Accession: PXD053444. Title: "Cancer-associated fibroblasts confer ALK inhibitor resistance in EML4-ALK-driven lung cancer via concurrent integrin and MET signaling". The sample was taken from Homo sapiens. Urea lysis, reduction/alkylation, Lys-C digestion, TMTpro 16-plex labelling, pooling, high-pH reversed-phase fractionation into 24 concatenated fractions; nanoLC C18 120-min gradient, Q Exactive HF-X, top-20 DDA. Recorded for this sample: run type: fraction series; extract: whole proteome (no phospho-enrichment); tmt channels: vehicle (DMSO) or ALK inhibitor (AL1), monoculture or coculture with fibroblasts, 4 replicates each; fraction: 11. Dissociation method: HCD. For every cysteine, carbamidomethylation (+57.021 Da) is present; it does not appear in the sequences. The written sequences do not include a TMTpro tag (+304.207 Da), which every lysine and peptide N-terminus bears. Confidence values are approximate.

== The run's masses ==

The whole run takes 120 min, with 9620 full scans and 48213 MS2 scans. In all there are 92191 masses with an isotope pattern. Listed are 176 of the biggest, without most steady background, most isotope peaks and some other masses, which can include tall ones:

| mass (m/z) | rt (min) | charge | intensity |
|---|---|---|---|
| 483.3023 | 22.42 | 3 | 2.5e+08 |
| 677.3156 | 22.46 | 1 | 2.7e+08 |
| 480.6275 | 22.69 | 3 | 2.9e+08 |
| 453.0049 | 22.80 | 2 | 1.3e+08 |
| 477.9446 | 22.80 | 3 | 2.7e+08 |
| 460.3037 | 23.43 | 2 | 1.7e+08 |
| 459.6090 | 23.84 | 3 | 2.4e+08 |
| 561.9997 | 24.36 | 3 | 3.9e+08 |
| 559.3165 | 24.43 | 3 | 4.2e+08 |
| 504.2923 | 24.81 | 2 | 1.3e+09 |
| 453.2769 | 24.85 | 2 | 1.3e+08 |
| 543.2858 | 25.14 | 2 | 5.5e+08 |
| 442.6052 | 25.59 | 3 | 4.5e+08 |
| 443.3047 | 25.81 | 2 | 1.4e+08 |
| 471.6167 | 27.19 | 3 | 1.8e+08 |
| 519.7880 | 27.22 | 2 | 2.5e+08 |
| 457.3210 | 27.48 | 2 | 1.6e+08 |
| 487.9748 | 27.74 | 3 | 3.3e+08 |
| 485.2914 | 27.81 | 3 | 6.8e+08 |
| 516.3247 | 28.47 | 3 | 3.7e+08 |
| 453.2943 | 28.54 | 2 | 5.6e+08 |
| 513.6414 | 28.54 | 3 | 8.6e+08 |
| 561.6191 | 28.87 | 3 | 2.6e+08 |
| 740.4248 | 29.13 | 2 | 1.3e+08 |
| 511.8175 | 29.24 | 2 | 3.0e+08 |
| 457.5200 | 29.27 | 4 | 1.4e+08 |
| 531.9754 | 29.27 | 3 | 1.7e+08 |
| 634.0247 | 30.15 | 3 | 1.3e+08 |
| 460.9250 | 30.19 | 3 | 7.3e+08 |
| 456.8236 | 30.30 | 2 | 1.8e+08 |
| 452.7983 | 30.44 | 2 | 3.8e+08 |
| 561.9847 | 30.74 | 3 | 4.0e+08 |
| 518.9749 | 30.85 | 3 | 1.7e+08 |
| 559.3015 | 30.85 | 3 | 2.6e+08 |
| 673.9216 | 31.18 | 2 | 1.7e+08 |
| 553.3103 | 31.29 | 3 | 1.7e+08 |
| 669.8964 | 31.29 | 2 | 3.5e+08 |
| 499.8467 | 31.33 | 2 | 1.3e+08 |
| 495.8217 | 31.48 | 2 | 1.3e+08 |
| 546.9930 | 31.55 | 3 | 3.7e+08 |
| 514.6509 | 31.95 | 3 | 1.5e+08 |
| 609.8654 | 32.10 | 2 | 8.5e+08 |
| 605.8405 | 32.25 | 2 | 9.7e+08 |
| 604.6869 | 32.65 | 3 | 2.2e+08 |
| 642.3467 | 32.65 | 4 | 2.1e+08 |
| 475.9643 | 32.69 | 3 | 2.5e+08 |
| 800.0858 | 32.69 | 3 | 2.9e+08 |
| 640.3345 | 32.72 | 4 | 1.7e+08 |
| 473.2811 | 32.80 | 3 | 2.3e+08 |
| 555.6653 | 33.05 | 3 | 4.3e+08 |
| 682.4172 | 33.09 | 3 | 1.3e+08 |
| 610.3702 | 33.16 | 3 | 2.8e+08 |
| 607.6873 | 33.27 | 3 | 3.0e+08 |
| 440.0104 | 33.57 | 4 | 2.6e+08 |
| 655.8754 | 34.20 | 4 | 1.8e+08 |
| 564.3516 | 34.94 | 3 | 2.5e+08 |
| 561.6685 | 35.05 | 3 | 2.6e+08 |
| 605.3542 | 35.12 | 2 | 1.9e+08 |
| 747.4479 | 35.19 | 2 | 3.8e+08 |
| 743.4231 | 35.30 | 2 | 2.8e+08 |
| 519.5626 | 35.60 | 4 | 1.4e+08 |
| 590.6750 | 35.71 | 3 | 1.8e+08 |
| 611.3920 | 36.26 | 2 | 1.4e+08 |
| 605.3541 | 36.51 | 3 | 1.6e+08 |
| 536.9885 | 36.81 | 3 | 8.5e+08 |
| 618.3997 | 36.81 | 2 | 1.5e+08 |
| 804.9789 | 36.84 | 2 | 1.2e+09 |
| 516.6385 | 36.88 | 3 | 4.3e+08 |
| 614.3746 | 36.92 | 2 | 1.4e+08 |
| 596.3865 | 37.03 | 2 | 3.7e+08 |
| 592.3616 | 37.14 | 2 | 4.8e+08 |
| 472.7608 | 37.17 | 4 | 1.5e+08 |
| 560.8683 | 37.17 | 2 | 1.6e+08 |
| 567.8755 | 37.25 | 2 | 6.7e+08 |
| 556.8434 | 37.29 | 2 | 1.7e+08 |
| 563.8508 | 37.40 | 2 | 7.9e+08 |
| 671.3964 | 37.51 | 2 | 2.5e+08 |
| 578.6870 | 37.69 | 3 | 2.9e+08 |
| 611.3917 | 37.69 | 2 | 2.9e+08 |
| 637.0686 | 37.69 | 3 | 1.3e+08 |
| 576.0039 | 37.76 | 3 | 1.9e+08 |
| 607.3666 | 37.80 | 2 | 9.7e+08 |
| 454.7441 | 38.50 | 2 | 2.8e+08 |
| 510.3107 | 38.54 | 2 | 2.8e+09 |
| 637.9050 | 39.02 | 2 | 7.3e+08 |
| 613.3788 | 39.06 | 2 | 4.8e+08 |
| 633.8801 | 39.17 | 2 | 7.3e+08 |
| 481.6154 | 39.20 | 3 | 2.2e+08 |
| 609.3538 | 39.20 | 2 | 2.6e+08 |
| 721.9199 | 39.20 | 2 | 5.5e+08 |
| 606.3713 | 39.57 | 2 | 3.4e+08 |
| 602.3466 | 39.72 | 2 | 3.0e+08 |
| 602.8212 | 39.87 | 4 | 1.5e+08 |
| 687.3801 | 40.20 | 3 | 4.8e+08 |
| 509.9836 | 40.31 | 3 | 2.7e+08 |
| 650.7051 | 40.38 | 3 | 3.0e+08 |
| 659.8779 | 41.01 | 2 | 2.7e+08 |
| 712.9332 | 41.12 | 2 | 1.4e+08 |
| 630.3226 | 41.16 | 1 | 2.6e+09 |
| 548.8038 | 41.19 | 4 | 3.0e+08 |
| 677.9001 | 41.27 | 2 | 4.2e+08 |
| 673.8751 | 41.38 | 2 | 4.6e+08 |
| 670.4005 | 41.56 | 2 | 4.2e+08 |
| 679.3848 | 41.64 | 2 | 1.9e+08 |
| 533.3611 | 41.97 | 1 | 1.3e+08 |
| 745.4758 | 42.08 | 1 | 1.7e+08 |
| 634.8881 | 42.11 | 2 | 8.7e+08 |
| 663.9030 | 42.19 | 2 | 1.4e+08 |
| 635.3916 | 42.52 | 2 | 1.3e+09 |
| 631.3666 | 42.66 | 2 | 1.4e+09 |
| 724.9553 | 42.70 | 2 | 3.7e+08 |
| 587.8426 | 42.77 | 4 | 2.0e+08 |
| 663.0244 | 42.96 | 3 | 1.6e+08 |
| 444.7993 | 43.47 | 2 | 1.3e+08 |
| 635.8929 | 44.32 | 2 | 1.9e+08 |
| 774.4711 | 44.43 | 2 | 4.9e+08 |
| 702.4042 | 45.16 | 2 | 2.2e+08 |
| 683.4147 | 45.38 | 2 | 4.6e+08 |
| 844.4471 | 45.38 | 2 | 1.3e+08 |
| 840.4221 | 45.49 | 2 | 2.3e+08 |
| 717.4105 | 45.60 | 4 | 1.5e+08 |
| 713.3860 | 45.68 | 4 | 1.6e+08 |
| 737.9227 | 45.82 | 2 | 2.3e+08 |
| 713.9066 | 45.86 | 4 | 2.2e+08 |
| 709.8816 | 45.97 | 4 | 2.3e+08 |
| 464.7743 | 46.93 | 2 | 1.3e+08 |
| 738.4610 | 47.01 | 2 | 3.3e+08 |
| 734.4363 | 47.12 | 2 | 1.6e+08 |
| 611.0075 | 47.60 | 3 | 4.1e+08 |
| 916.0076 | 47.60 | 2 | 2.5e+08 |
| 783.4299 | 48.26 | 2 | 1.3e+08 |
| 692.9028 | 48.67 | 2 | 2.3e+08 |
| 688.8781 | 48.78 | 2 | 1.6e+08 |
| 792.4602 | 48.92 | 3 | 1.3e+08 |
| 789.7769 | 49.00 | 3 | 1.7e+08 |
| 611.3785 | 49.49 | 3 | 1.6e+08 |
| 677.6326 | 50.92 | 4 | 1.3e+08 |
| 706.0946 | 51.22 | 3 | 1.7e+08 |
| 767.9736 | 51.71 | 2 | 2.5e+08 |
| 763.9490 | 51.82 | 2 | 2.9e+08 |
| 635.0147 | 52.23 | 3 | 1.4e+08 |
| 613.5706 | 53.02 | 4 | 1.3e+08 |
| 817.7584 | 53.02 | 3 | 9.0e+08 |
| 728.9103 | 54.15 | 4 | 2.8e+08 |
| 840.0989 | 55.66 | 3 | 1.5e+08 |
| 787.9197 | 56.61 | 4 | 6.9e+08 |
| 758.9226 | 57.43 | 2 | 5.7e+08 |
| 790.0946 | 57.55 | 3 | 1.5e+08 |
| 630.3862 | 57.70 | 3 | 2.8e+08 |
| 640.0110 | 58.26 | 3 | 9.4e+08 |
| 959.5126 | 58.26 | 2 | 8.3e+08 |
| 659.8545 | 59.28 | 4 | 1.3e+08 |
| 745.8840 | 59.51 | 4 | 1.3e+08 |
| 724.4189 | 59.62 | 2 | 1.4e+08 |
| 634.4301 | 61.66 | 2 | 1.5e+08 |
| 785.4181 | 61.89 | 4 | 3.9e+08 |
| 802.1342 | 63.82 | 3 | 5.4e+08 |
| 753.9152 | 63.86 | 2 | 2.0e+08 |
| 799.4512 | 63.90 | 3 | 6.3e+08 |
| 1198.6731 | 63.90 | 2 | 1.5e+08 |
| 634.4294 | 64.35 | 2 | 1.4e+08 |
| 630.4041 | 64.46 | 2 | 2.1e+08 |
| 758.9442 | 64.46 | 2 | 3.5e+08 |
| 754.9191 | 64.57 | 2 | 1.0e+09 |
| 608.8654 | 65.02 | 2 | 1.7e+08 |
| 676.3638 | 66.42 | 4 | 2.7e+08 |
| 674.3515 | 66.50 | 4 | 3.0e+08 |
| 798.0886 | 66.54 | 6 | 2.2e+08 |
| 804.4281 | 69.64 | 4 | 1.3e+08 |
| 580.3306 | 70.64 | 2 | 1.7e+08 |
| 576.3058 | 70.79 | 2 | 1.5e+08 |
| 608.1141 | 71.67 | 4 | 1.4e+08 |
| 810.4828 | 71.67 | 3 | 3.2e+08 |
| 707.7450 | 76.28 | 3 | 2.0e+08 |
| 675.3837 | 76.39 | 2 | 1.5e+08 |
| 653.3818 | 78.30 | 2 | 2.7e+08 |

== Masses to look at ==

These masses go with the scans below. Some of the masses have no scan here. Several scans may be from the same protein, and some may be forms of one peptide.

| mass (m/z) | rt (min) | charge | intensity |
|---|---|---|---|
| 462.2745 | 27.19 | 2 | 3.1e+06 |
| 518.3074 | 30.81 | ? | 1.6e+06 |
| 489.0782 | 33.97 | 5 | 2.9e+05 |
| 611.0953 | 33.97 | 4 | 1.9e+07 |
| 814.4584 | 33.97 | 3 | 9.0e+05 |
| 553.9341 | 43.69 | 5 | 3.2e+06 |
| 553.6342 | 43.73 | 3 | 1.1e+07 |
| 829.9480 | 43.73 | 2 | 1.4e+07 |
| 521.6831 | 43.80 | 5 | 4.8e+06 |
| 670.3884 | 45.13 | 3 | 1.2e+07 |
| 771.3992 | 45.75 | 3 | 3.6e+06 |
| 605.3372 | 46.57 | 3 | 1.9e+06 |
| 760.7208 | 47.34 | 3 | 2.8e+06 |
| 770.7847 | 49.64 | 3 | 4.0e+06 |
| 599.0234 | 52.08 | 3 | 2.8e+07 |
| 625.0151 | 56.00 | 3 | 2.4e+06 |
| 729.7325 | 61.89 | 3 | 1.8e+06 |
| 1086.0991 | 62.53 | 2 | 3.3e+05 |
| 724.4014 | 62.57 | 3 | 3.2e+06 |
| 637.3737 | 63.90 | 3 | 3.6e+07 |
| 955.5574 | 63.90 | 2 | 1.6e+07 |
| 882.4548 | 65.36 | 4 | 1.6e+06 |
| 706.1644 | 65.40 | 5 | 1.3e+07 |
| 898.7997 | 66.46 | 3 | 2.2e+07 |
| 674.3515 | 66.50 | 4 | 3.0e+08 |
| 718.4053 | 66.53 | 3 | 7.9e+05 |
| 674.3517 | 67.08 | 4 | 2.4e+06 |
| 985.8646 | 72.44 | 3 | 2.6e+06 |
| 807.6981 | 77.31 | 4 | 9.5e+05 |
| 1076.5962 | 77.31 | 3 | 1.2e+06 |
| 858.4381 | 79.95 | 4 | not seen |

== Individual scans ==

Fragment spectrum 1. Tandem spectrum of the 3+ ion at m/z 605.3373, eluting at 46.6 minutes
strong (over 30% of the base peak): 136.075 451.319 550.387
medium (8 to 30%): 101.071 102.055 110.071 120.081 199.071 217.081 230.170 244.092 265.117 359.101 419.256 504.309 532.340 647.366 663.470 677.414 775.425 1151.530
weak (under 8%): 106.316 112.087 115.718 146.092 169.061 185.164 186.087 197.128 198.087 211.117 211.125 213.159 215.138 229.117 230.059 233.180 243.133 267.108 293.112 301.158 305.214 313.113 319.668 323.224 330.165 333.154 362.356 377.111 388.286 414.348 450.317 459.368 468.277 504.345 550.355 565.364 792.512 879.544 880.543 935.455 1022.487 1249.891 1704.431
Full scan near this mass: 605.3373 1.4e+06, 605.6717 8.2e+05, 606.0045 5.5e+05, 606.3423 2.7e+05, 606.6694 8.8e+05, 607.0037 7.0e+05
Annotation:
- imm(Q), 101.071
- imm(E), 102.055
- internal IV-CO, 185.164
- internal SE-H2O, 199.071
- internal IV, 213.159
- internal EI-CO, 215.138
- internal SE, 217.081
- internal ID, 229.117
- internal EI, 243.133
- internal DQ, 244.092
- whole tag, 305.214
- internal SEI, 330.165
- internal CSE-H2O, 359.101
- internal CSE, 377.111
- b1, 419.256
- y1, 451.319
- a2, 504.345
- b2, 532.340
- y2, 550.387
- b3, 647.366
- y3, 663.470
- b4, 775.425
- y4, 792.512
- y5, 879.544
- y5 isotope, 880.543
- b5, 935.455
- b6, 1022.487
- b7, 1151.530
Sequences that fit:
#1 NIDQCSEIVK	secure

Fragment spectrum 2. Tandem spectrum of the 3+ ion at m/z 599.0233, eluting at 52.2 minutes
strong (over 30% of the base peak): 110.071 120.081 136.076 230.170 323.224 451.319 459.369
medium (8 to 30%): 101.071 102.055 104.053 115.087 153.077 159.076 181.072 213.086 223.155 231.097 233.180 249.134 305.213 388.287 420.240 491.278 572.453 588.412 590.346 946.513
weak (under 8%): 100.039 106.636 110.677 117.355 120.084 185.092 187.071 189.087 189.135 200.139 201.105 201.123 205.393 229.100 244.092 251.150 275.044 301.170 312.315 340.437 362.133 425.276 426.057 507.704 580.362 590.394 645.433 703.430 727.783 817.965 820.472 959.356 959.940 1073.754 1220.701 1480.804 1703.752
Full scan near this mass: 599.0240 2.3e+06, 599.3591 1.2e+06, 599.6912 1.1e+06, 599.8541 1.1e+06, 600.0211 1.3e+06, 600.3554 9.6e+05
Annotation:
- imm(Q), 101.071
- imm(E), 102.055
- whole tag, 305.213
- b1, 420.240
- y4^2, 425.276
- y1, 451.319
- b2, 491.278
- b3, 590.346
- y2-NH3, 590.394
- b4, 703.430
- b6, 946.513
Sequences that fit:
#1 DAVIQDLERK	probable

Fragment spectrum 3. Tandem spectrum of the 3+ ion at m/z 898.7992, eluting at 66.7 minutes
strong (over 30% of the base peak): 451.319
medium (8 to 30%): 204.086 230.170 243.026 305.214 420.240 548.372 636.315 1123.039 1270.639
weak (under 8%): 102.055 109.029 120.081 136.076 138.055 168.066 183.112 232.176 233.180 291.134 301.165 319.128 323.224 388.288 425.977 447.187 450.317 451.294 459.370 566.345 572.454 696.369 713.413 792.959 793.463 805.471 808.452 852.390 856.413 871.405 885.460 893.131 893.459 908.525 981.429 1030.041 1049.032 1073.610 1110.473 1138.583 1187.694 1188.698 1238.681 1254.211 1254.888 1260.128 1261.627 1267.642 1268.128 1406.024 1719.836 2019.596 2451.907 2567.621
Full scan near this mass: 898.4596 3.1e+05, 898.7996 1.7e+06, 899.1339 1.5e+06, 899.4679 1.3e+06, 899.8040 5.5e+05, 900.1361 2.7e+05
Annotation:
- imm(E), 102.055
- imm(F), 120.081
- whole tag, 305.214
- b1, 420.240
- y1, 451.319
- y2, 566.345
- b3, 636.315
- y3, 713.413
- y10^2, 792.959
- y10^2 isotope, 793.463
- b5, 852.390
- precursor-NH3^3, 893.131
- precursor-NH3^3 isotope, 893.459
- b6, 981.429
- y14^2, 1030.041
- b7, 1110.473
Sequences that fit:
#1 DTDSEEEIREAFRVFDK	secure

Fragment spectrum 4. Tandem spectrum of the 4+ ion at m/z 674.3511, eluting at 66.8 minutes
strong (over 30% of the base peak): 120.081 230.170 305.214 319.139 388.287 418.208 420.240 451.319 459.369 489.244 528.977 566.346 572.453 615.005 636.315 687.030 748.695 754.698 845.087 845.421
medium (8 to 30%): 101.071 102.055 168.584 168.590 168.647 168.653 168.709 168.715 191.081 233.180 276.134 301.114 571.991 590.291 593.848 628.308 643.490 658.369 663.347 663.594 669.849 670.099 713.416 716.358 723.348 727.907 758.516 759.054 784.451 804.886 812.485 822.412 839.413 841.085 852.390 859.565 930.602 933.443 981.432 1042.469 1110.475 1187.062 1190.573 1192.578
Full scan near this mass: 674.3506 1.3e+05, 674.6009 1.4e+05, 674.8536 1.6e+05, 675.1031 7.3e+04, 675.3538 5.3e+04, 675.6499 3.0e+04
The same neutral mass as scan 3, at another charge and at about the same time. The peaks in common include scan 3's b1, b3, b5, b6, b7, y1, y2 and y3.
Annotation:
- imm(E), 102.055
- imm(F), 120.081
- whole tag, 305.214
- b1, 420.240
- y1, 451.319
- y10^3, 528.977
- y2, 566.346
- y11^3, 571.991
- y7^2, 593.848
- y12^3, 615.005
- b13^3, 628.308
- b3, 636.315
- y8^2, 658.369
- precursor-H2O^4, 669.849
- precursor-NH3^4, 670.099
- y14^3, 687.030
- y3, 713.416
- b4, 723.348
- y9-NH3^2, 727.907
- b16^3, 748.695
- y16^3, 759.054
- y10-NH3^2, 784.451
- y4, 812.485
- b5, 852.390
- b13-NH3^2, 933.443
- b6, 981.432
- b7, 1110.475
Sequences that fit:
#1 DTDSEEEIREAFRVFDK	secure

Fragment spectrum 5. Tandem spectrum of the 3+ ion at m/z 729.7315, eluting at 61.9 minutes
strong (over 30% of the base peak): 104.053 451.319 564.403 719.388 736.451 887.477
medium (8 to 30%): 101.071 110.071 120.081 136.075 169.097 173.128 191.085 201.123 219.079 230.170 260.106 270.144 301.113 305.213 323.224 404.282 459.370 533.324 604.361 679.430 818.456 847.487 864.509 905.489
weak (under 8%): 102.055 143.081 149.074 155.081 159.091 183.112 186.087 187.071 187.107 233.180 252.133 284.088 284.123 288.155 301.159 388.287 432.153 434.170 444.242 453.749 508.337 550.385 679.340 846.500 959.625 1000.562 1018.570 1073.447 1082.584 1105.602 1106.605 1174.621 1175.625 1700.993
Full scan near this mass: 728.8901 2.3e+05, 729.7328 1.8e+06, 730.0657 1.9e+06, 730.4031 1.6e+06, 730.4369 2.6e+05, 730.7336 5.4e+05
Annotation:
- imm(Q), 101.071
- imm(E), 102.055
- imm(M), 104.053
- internal VS-H2O, 169.097
- internal SL-CO, 173.128
- internal SL-H2O, 183.112
- internal QG, 186.087
- internal AD, 187.071
- internal VS, 187.107
- internal SM-CO, 191.085
- internal SL, 201.123
- internal SM, 219.079
- internal MQ, 260.106
- internal SLS-H2O, 270.144
- internal SLS, 288.155
- internal QGD, 301.113
- whole tag, 305.213
- b1, 404.282
- internal MQGD, 432.153
- internal SSMQ, 434.170
- y1, 451.319
- b2, 533.324
- y2, 564.403
- b3, 604.361
- y3, 679.430
- b4, 719.388
- y4, 736.451
- b5, 818.456
- y5-H2O, 846.500
- y5-NH3, 847.487
- y5, 864.509
- b6-H2O, 887.477
- b6, 905.489
- b7-H2O, 1000.562
- b7, 1018.570
- y7, 1082.584
- b8, 1105.602
- b9-H2O, 1174.621
Sequences that fit:
#1 VEADVSLSSMQGDLK	secure

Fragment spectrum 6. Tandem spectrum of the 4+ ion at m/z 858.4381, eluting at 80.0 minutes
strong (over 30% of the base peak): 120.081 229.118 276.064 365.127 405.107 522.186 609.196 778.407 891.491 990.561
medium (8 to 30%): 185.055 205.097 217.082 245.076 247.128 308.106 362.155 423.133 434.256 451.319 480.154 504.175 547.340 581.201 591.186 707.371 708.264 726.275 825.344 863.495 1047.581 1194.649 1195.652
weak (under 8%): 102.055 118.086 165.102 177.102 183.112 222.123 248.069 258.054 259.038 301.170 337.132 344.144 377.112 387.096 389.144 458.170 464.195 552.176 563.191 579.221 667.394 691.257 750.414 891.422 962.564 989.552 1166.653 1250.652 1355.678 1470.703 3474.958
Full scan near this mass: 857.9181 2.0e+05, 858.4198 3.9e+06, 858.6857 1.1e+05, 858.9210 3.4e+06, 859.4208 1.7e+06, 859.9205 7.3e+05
Annotation:
- imm(E), 102.055
- imm(F), 120.081
- b1, 434.256
- y1, 451.319
- b2, 547.340
- y3, 667.394
- b8, 1250.652
Sequences that fit:
#1 ELENAEFIPMPDSPSPLSAAFSESEK	uncertain

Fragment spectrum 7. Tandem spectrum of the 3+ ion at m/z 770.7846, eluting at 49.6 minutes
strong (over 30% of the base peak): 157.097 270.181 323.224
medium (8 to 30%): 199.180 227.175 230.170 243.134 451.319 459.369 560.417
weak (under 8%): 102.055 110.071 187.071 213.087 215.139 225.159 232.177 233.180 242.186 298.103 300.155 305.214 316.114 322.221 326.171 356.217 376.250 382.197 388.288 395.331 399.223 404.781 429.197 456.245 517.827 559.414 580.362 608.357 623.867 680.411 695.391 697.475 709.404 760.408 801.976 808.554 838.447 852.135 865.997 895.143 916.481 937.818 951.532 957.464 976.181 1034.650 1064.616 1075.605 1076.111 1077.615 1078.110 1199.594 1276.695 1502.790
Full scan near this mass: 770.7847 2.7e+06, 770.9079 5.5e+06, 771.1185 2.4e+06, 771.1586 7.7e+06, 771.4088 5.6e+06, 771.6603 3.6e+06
Annotation:
- imm(E), 102.055
- whole tag, 305.214
- b1, 376.250
- b2^2, 404.781
- y1, 451.319
- b4^2, 517.827
- y2, 580.362
- b6^2, 623.867
- b7^2, 680.411
- y3, 709.404
- b2, 808.554
- y4, 838.447
- b10^2, 865.997
- y5, 951.532
- b4, 1034.650
- y6, 1064.616
- y8, 1276.695
- y10, 1502.790
Sequences that fit:
#1 AKPEPDILEEEK	probable

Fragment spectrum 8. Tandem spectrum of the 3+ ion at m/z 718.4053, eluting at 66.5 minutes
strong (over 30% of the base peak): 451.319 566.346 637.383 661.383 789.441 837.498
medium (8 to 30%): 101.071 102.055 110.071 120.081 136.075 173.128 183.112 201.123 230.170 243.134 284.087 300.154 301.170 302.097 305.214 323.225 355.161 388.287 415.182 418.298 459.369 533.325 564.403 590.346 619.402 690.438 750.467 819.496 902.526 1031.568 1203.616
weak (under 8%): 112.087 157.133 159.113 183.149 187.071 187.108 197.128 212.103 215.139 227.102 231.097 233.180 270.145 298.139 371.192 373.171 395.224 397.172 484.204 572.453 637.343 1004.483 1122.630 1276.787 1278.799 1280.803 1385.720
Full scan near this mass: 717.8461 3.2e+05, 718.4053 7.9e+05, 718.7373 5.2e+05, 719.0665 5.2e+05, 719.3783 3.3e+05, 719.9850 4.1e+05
Annotation:
- imm(Q), 101.071
- imm(E), 102.055
- internal LS-CO, 173.128
- internal LS-H2O, 183.112
- internal EG, 187.071
- internal LS, 201.123
- internal LE-CO, 215.139
- internal LE, 243.134
- internal EGD-H2O, 284.087
- internal LEG, 300.154
- internal EGD, 302.097
- whole tag, 305.214
- internal QLE, 371.192
- internal GDLS, 373.171
- internal LEGD, 415.182
- b1, 418.298
- y1, 451.319
- b2, 533.325
- y2, 566.346
- b3, 590.346
- y3, 637.383
- b4, 661.383
- y4, 750.467
- b5, 789.441
- y5-H2O, 819.496
- y5, 837.498
- b6, 902.526
- b7, 1031.568
- y8, 1122.630
- b9, 1203.616
- b11-H2O, 1385.720
Sequences that fit:
#1 LDGAQLEGDLSLADK	secure

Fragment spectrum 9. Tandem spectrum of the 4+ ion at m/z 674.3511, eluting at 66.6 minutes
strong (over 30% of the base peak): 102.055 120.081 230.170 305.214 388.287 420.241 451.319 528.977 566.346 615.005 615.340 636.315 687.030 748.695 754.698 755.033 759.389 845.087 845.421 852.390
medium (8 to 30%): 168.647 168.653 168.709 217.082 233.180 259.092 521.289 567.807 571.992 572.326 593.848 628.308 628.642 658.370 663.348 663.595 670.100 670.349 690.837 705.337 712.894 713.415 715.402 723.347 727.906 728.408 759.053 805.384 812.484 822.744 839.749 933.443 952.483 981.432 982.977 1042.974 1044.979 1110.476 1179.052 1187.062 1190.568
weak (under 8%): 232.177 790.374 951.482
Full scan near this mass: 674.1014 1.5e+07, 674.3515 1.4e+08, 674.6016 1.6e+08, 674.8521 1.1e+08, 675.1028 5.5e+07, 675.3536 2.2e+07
The same precursor as scan 4 and at about the same time. The peaks in common include scan 4's y4, y7^2, y8^2, y10^3, y11^3, y12^3, y14^3 and y16^3.
Annotation:
- imm(E), 102.055
- imm(F), 120.081
- internal TD, 217.082
- internal EE, 259.092
- whole tag, 305.214
- b1, 420.241
- y1, 451.319
- b2, 521.289
- y10^3, 528.977
- y2, 566.346
- y11^3, 571.992
- y11^3 isotope, 572.326
- y7^2, 593.848
- y12^3, 615.005
- y12^3 isotope, 615.340
- b13^3, 628.308
- b13^3 isotope, 628.642
- b3, 636.315
- y8^2, 658.370
- precursor-NH3^4, 670.100
- precursor-NH3^4 isotope, 670.349
- y14^3, 687.030
- b4-H2O, 705.337
- y3, 713.415
- b4, 723.347
- y9-NH3^2, 727.906
- y9-NH3^2 isotope, 728.408
- b16^3, 748.695
- y16^3, 759.053
- y16^3 isotope, 759.389
- b11^2, 790.374
- y4, 812.484
- b5, 852.390
- b13-NH3^2, 933.443
- b6, 981.432
- b14-NH3^2, 982.977
- b7, 1110.476
Sequences that fit:
#1 DTDSEEEIREAFRVFDK	secure

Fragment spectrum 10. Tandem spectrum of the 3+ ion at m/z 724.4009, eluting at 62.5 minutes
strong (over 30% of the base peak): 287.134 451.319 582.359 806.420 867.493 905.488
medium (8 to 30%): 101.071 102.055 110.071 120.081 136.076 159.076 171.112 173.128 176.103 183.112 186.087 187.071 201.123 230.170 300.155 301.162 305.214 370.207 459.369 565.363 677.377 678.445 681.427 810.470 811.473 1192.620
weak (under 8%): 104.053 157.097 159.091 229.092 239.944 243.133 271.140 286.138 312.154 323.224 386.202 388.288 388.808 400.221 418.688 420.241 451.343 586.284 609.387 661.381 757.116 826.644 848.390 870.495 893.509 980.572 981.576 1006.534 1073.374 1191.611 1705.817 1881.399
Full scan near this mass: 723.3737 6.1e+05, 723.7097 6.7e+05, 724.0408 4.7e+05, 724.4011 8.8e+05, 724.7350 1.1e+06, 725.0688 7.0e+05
Annotation:
- imm(Q), 101.071
- imm(E), 102.055
- imm(M), 104.053
- internal TG, 159.076
- internal LG, 171.112
- internal SL-CO, 173.128
- internal SL-H2O, 183.112
- internal GQ, 186.087
- internal GE, 187.071
- internal SL, 201.123
- internal LE, 243.133
- internal GEV, 286.138
- internal TGQ, 287.134
- internal LGE, 300.155
- whole tag, 305.214
- internal VTGQ, 386.202
- internal TGQL, 400.221
- b1, 420.241
- y1, 451.319
- y2, 582.359
- b4, 677.377
- y3, 681.427
- b5, 806.420
- y4, 810.470
- y5, 867.493
- b6, 905.488
- y6, 980.572
- y6 isotope, 981.576
- b7, 1006.534
- b9, 1191.611
Sequences that fit:
#1 DGSLEVTGQLGEVMK	secure

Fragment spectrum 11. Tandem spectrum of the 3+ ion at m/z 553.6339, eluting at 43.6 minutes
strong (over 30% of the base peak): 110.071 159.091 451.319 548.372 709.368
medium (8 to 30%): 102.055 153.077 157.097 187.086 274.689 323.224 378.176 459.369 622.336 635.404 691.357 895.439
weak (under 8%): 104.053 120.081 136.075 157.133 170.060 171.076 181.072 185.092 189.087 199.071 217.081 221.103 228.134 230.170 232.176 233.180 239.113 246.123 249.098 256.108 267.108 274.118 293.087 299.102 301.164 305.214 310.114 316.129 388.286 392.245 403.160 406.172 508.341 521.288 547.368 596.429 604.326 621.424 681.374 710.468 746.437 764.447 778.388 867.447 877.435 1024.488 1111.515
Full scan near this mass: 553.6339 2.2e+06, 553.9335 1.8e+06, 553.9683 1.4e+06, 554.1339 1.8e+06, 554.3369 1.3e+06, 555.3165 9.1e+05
Annotation:
- imm(E), 102.055
- internal SP-CO, 157.097
- imm(W), 159.091
- internal TS-H2O, 171.076
- internal SP, 185.092
- internal TS, 189.087
- internal ES-H2O, 199.071
- internal ES, 217.081
- internal SW-CO, 246.123
- internal SW-H2O, 256.108
- internal SW, 274.118
- y2^2, 274.689
- whole tag, 305.214
- internal WE, 316.129
- b1, 392.245
- internal SWE, 403.160
- y1, 451.319
- b2, 521.288
- y2, 548.372
- b3-H2O, 604.326
- b3, 622.336
- y3, 635.404
- a4, 681.374
- b4-H2O, 691.357
- b4, 709.368
- y4-H2O, 746.437
- y4, 764.447
- a5, 867.447
- b5-H2O, 877.435
- b5, 895.439
- b6, 1024.488
- b7, 1111.515
Sequences that fit:
#1 SETSWESPK	secure

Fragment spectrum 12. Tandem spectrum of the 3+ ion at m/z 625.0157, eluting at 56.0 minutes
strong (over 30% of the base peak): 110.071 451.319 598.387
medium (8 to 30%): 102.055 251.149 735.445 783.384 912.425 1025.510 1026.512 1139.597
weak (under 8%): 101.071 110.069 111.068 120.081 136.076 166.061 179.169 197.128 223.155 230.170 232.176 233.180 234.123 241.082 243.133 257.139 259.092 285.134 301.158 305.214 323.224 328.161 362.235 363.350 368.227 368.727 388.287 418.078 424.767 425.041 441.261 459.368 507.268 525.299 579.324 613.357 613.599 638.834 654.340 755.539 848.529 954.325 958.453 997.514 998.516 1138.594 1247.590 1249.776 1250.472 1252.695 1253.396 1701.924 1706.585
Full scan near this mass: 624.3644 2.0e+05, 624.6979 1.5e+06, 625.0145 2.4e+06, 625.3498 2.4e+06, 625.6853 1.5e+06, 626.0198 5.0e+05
Annotation:
- imm(E), 102.055
- imm(H), 110.071
- imm(F), 120.081
- imm(Y), 136.076
- internal IH-CO, 223.155
- internal EE-H2O, 241.082
- internal EI, 243.133
- internal IH, 251.149
- internal HF-CO, 257.139
- internal EE, 259.092
- internal HF, 285.134
- whole tag, 305.214
- b1, 362.235
- y3^2, 368.227
- y4^2, 424.767
- y1, 451.319
- b2, 525.299
- y2, 598.387
- b3, 654.340
- y3, 735.445
- b4, 783.384
- y4, 848.529
- b5, 912.425
- a6, 997.514
- b6, 1025.510
- b7, 1138.594
Sequences that fit:
#1 GYEEEIIHFK	secure

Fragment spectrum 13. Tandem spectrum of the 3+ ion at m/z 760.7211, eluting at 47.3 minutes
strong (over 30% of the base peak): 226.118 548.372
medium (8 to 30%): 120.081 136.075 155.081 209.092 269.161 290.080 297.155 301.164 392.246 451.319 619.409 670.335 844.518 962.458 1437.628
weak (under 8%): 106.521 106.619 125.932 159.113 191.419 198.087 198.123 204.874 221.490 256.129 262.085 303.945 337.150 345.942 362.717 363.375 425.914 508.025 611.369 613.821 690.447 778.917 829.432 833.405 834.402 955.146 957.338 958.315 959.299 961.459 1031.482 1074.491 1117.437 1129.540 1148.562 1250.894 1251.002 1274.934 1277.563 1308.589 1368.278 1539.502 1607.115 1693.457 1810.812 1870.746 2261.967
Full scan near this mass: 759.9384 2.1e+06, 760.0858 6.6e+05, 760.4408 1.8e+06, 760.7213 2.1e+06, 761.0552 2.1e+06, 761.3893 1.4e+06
Annotation:
- imm(Y), 136.075
- internal PGA, 226.118
- internal PGAA, 297.155
- b1, 392.246
- y1, 451.319
- y2, 548.372
- y3, 619.409
- b3, 670.335
- y4, 690.447
- b4, 833.405
- y6, 844.518
- b5, 961.459
- b7-H2O, 1129.540
Sequences that fit:
#1 SYDYQSVCEPGAAPK	secure

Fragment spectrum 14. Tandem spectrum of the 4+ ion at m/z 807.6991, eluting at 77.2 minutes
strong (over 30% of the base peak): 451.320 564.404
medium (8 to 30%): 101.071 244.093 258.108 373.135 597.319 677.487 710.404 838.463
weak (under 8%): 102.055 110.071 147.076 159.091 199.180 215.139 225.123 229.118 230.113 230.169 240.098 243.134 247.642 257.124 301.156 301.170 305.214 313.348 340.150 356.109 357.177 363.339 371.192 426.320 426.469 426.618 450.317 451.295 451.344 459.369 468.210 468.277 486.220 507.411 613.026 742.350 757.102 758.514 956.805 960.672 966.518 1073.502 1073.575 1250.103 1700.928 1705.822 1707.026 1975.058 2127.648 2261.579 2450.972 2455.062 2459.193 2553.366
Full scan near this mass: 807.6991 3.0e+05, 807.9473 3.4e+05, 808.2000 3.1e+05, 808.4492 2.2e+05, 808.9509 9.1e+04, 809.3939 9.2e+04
Annotation:
- imm(Q), 101.071
- imm(E), 102.055
- internal EL-CO, 215.139
- internal EL-H2O, 225.123
- internal LD, 229.118
- internal QE-CO, 230.113
- internal QE-H2O, 240.098
- internal EL, 243.134
- internal DQ, 244.093
- internal QQ, 257.124
- internal QE, 258.108
- whole tag, 305.214
- internal LDQ, 357.177
- internal ELQ, 371.192
- internal DQE, 373.135
- y1, 451.320
- b1, 468.277
- internal ELDQ, 486.220
- y2, 564.404
- b2, 597.319
- y3, 677.487
- b3, 710.404
- b4, 838.463
- b5, 966.518
Sequences that fit:
#1 YELQQLEGSSDRILELDQELIK	probable

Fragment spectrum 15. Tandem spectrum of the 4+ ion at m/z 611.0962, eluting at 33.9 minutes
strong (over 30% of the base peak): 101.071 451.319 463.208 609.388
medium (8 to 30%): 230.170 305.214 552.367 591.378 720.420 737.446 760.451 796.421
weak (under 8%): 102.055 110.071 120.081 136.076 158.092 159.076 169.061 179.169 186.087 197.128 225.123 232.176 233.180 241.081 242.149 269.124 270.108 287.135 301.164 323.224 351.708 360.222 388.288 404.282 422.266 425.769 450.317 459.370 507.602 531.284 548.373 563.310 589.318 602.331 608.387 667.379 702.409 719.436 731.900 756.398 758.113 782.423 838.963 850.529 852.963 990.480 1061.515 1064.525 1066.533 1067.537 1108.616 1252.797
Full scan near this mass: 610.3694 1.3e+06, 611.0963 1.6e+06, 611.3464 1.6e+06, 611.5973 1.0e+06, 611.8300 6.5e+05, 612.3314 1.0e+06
Annotation:
- imm(Q), 101.071
- imm(E), 102.055
- internal QG-CO, 158.092
- internal AS, 159.076
- internal QG, 186.087
- internal IQ, 242.149
- internal QGT-H2O, 269.124
- internal QGT, 287.135
- whole tag, 305.214
- y4-H2O^2, 360.222
- y5^2, 425.769
- y1, 451.319
- b12^3, 531.284
- y2, 552.367
- y3-H2O, 591.378
- y3, 609.388
- b10^2, 667.379
- y4-H2O, 719.436
- b11^2, 731.900
- y4, 737.446
- b12^2, 796.421
- y5, 850.529
- b13^2, 852.963
- y7, 1108.616
Sequences that fit:
#1 ASRTARIASDEEIQGTK	secure

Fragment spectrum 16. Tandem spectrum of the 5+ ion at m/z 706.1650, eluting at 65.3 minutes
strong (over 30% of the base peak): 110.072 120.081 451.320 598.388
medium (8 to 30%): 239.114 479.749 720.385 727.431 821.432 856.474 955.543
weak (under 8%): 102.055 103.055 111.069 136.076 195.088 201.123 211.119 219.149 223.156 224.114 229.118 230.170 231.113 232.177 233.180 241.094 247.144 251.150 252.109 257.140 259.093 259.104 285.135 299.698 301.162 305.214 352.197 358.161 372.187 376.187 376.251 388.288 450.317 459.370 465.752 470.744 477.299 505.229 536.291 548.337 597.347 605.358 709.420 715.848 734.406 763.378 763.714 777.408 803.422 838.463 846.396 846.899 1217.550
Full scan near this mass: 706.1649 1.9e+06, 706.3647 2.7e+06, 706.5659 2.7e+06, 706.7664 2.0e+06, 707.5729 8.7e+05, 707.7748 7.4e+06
Annotation:
- imm(E), 102.055
- imm(H), 110.072
- imm(F), 120.081
- internal VE-CO, 201.123
- internal TH-CO, 211.119
- internal FV-CO, 219.149
- internal HL-CO, 223.156
- internal NH-CO, 224.114
- internal VE, 229.118
- internal TH, 239.114
- internal FV, 247.144
- internal HL, 251.150
- internal NH, 252.109
- internal HF-CO, 257.140
- internal EE, 259.093
- internal HF, 285.135
- y2^2, 299.698
- whole tag, 305.214
- internal THL, 352.197
- internal VEE, 358.161
- internal FVE, 376.187
- b1, 376.251
- y1, 451.320
- b7-H2O^2, 470.744
- b2, 477.299
- b7^2, 479.749
- internal FVEE, 505.229
- b8^2, 536.291
- b3, 548.337
- y2, 598.388
- b4, 605.358
- y3-H2O, 709.420
- b5, 720.385
- y3, 727.431
- b19^3, 763.378
- b6-H2O, 803.422
- b6, 821.432
- y4-H2O, 838.463
- b14^2, 846.396
- b14^2 isotope, 846.899
- y4, 856.474
- y5, 955.543
Sequences that fit:
#1 ATAGDTHLGGEDFDNRLVNHFVEEFK	secure

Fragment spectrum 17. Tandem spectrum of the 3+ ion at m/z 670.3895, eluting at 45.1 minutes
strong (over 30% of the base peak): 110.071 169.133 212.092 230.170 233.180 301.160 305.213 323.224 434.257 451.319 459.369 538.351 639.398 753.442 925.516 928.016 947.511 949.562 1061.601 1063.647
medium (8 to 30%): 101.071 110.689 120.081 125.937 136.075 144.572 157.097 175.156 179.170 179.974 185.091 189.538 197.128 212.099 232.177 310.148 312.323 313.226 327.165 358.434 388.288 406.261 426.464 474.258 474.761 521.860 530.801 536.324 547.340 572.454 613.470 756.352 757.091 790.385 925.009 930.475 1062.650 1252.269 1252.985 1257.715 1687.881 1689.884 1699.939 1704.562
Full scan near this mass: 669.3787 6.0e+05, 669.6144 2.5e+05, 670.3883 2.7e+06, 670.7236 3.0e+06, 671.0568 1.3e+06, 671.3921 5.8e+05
Annotation:
- whole tag, 305.213
- a1, 406.261
- b1, 434.257
- y1, 451.319
- b5^2, 474.258
- b5^2 isotope, 474.761
- b6^2, 530.801
- y2, 538.351
- b2, 547.340
- y3, 639.398
- y4, 753.442
- b5, 947.511
- y6, 949.562
- y7, 1062.650
Sequences that fit:
#1 EIREDLPVNTSK	secure

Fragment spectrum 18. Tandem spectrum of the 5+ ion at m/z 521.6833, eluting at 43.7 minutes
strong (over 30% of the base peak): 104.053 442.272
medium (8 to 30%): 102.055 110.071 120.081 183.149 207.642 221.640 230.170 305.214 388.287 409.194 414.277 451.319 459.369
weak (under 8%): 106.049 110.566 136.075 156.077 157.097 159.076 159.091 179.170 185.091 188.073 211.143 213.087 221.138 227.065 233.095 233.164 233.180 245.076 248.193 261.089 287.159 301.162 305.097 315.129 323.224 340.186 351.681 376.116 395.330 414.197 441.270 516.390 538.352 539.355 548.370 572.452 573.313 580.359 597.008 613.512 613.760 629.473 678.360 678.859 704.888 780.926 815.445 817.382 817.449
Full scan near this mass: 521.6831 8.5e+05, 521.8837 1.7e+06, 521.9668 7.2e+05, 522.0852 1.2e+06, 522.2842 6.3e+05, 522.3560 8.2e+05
Annotation:
- imm(E), 102.055
- imm(M), 104.053
- imm(H), 110.071
- internal SP-CO, 157.097
- internal PL-CO, 183.149
- internal SP, 185.091
- internal PL, 211.143
- internal DP, 213.087
- b1^2, 221.640
- internal ED-H2O, 227.065
- internal ME-CO, 233.095
- internal ED, 245.076
- internal ME, 261.089
- b2^2, 287.159
- whole tag, 305.214
- internal PLE, 340.186
- b3^2, 351.681
- internal MED, 376.116
- b4^2, 409.194
- a1, 414.277
- b1, 442.272
- y1, 451.319
- b2, 573.313
- y10-NH3^2, 780.926
- b4, 817.382
Sequences that fit:
#1 HMEDPLEMERSPQLRK	probable

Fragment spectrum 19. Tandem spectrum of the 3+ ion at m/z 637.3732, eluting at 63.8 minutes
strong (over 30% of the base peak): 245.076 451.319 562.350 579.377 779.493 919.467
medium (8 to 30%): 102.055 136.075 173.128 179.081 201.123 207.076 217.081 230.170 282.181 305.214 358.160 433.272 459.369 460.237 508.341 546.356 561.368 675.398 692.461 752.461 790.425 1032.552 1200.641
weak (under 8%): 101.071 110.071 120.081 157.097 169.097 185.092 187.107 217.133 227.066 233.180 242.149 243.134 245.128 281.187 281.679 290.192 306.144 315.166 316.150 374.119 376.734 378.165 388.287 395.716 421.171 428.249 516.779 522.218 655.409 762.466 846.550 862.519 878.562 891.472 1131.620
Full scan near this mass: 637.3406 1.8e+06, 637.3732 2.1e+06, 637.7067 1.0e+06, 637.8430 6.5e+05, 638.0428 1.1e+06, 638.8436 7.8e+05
Annotation:
- imm(Q), 101.071
- imm(E), 102.055
- internal VS-H2O, 169.097
- internal SL-CO, 173.128
- internal VS, 187.107
- internal SL, 201.123
- internal ED-CO, 217.081
- internal ED-H2O, 227.066
- internal LQ, 242.149
- internal LE, 243.134
- internal ED, 245.076
- y2-NH3^2, 281.679
- y2^2, 290.192
- whole tag, 305.214
- internal LED, 358.160
- internal EDE, 374.119
- internal VSLQ, 428.249
- b1, 433.272
- y1, 451.319
- b2, 546.356
- y2-H2O, 561.368
- y2-NH3, 562.350
- y2, 579.377
- b3, 675.398
- y3, 692.461
- y4-NH3, 762.466
- y4, 779.493
- b4, 790.425
- y5, 878.562
- a5, 891.472
- b5, 919.467
- b6, 1032.552
- b7, 1131.620
- b8-H2O, 1200.641
Sequences that fit:
#1 QLEDELVSLQK	secure

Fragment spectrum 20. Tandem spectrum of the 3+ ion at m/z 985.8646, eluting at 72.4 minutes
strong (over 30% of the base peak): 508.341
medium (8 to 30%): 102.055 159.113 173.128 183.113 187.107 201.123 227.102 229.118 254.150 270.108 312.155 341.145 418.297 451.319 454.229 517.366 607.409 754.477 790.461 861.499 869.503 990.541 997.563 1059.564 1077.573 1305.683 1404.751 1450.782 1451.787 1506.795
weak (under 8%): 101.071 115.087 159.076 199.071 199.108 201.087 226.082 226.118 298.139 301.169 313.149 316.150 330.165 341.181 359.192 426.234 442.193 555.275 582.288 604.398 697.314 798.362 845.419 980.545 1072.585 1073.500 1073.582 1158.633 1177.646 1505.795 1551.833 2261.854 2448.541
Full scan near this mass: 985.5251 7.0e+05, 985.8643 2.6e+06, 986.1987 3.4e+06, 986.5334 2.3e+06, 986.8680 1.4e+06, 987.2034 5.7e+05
Annotation:
- imm(Q), 101.071
- imm(E), 102.055
- internal VS-CO, 159.113
- internal VT-CO, 173.128
- internal VT-H2O, 183.113
- internal VS, 187.107
- internal TP, 199.108
- internal EA, 201.087
- internal VT, 201.123
- internal PE, 227.102
- internal VE, 229.118
- internal ESV-H2O, 298.139
- internal EVT-H2O, 312.155
- internal ESV, 316.150
- internal EVT, 330.165
- internal PEN, 341.145
- b1, 418.297
- internal TPEN, 442.193
- y1, 451.319
- internal PENL, 454.229
- y2, 508.341
- b2, 517.366
- internal PENLQ, 582.288
- b3, 604.398
- y3, 607.409
- internal PENLQD, 697.314
- y4, 754.477
- b5, 790.461
- b6, 861.499
- y5, 869.503
- b7, 990.541
- y6, 997.563
- b8-H2O, 1059.564
- b8, 1077.573
- b9-H2O, 1158.633
- b10, 1305.683
- b11, 1404.751
- y10, 1450.782
- y10 isotope, 1451.787
- b12, 1505.795
- b12 isotope, 1506.795
- y11, 1551.833
Sequences that fit:
#1 IVSGEAESVEVTPENLQDFVGK	secure

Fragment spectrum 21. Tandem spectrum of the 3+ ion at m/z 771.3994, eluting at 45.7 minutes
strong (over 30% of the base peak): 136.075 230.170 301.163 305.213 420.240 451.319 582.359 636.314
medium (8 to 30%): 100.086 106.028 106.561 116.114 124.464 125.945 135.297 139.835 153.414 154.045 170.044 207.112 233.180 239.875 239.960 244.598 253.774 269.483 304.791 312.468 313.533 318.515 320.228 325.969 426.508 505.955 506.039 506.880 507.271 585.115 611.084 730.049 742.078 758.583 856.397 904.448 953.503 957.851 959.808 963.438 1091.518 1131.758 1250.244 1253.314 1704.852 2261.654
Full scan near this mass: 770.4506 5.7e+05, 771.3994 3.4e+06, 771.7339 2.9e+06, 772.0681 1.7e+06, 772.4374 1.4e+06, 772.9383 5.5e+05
Annotation:
- imm(Y), 136.075
- whole tag, 305.213
- b1, 420.240
- y1, 451.319
- b2, 507.271
- y2, 582.359
- b3, 636.314
- b5, 856.397
- y6, 953.503
Sequences that fit:
#1 DSEGYIYARGAQDMK	secure

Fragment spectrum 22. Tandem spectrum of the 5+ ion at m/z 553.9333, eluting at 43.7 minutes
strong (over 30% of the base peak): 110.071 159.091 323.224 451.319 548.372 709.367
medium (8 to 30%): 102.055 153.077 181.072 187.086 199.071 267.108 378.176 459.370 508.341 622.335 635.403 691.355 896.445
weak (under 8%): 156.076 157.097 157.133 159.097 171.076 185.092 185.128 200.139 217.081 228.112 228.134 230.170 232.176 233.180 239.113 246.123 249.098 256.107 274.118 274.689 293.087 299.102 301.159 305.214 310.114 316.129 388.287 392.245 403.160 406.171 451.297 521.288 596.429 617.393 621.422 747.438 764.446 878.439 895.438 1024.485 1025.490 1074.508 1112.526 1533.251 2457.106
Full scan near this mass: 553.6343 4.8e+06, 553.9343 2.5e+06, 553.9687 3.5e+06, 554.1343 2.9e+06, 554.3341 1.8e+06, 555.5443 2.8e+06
Annotation:
- imm(E), 102.055
- imm(W), 159.091
- whole tag, 305.214
- b1, 392.245
- internal SWE, 403.160
- y1, 451.319
- b2, 521.288
- internal SPK, 617.393
- b3, 622.335
- b4-H2O, 691.355
- b4, 709.367
- b5, 895.438
- b5 isotope, 896.445
- b6, 1024.485
- b6 isotope, 1025.490
Sequences that fit:
#1 SETSWESPKQIKK via the M+1 peak	secure

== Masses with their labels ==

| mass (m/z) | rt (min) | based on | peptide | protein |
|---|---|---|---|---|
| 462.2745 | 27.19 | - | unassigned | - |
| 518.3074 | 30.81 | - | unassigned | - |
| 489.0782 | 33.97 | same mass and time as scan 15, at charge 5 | ASRTARIASDEEIQGTK | PALLD |
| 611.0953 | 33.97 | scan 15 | ASRTARIASDEEIQGTK | PALLD |
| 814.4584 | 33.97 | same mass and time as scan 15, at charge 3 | ASRTARIASDEEIQGTK | PALLD |
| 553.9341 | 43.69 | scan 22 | SETSWESPKQIKK via the M+1 peak | MTDH |
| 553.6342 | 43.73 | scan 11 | SETSWESPK | MTDH |
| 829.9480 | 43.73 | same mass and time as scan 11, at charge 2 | SETSWESPK | MTDH |
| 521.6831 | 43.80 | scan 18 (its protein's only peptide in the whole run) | HMEDPLEMERSPQLRK | CYGB (rests on one peptide) |
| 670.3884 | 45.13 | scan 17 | EIREDLPVNTSK | MTDH |
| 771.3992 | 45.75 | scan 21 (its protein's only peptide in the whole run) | DSEGYIYARGAQDMK | ACY1 (rests on one peptide) |
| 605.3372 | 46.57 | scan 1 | NIDQCSEIVK | RAD50 |
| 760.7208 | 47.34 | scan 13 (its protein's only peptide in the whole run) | SYDYQSVCEPGAAPK | CACNA2D1 (rests on one peptide) |
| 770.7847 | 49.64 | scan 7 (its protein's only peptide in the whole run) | AKPEPDILEEEK | TMEM192 (rests on one peptide) |
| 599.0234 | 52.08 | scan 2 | DAVIQDLERK | PALLD |
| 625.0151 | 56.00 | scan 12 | GYEEEIIHFK | RAD50 |
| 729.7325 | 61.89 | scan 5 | VEADVSLSSMQGDLK | AHNAK2 |
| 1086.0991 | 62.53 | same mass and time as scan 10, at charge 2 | DGSLEVTGQLGEVMK | LONP1 |
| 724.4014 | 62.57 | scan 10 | DGSLEVTGQLGEVMK | LONP1 |
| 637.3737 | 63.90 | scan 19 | QLEDELVSLQK | TPM1 |
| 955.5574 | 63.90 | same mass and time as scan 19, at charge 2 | QLEDELVSLQK | TPM1 |
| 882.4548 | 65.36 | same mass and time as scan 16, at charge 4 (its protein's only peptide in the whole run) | ATAGDTHLGGEDFDNRLVNHFVEEFK | HSPA1A (rests on one peptide) |
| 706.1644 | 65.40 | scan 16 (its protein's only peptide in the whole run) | ATAGDTHLGGEDFDNRLVNHFVEEFK | HSPA1A (rests on one peptide) |
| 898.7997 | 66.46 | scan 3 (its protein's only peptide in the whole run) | DTDSEEEIREAFRVFDK | CALM1 (rests on one peptide) |
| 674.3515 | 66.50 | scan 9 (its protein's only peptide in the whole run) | DTDSEEEIREAFRVFDK | CALM1 (rests on one peptide) |
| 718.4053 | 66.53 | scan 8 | LDGAQLEGDLSLADK | AHNAK2 |
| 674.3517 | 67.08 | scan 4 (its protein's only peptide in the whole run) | DTDSEEEIREAFRVFDK | CALM1 (rests on one peptide) |
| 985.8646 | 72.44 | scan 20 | IVSGEAESVEVTPENLQDFVGK | LONP1 |
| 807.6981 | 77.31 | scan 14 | YELQQLEGSSDRILELDQELIK | RAD50 |
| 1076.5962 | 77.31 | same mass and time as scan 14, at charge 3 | YELQQLEGSSDRILELDQELIK | RAD50 |
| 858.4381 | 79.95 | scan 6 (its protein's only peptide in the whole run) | ELENAEFIPMPDSPSPLSAAFSESEK (uncertain) | NEK9, if the peptide is right (rests on one peptide) |

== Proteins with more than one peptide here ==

- Scans 1, 12 and 14: 3 peptides of DNA repair protein RAD50 (RAD50, Q92878). These scans cover residues 462-483, 1080-1089 and 1292-1301 of its 1312 residues.
- Scans 2 and 15: 2 peptides of Palladin (PALLD, Q8WX93). These scans cover residues 885-911 of its 1383 residues.
- Scans 5 and 8: 2 peptides of Protein AHNAK2 (AHNAK2, Q8IVF2). These scans cover residues 863-877 and 1635-1649 of its 5795 residues.
- Scans 10 and 20: 2 peptides of Lon protease homolog, mitochondrial (LONP1, P36776). These scans cover residues 727-748 and 797-811 of its 959 residues.
- Scans 11, 17 and 22: 3 peptides of Protein LYRIC (MTDH, Q86UE4). These scans cover residues 468-479 and 562-574 of its 582 residues.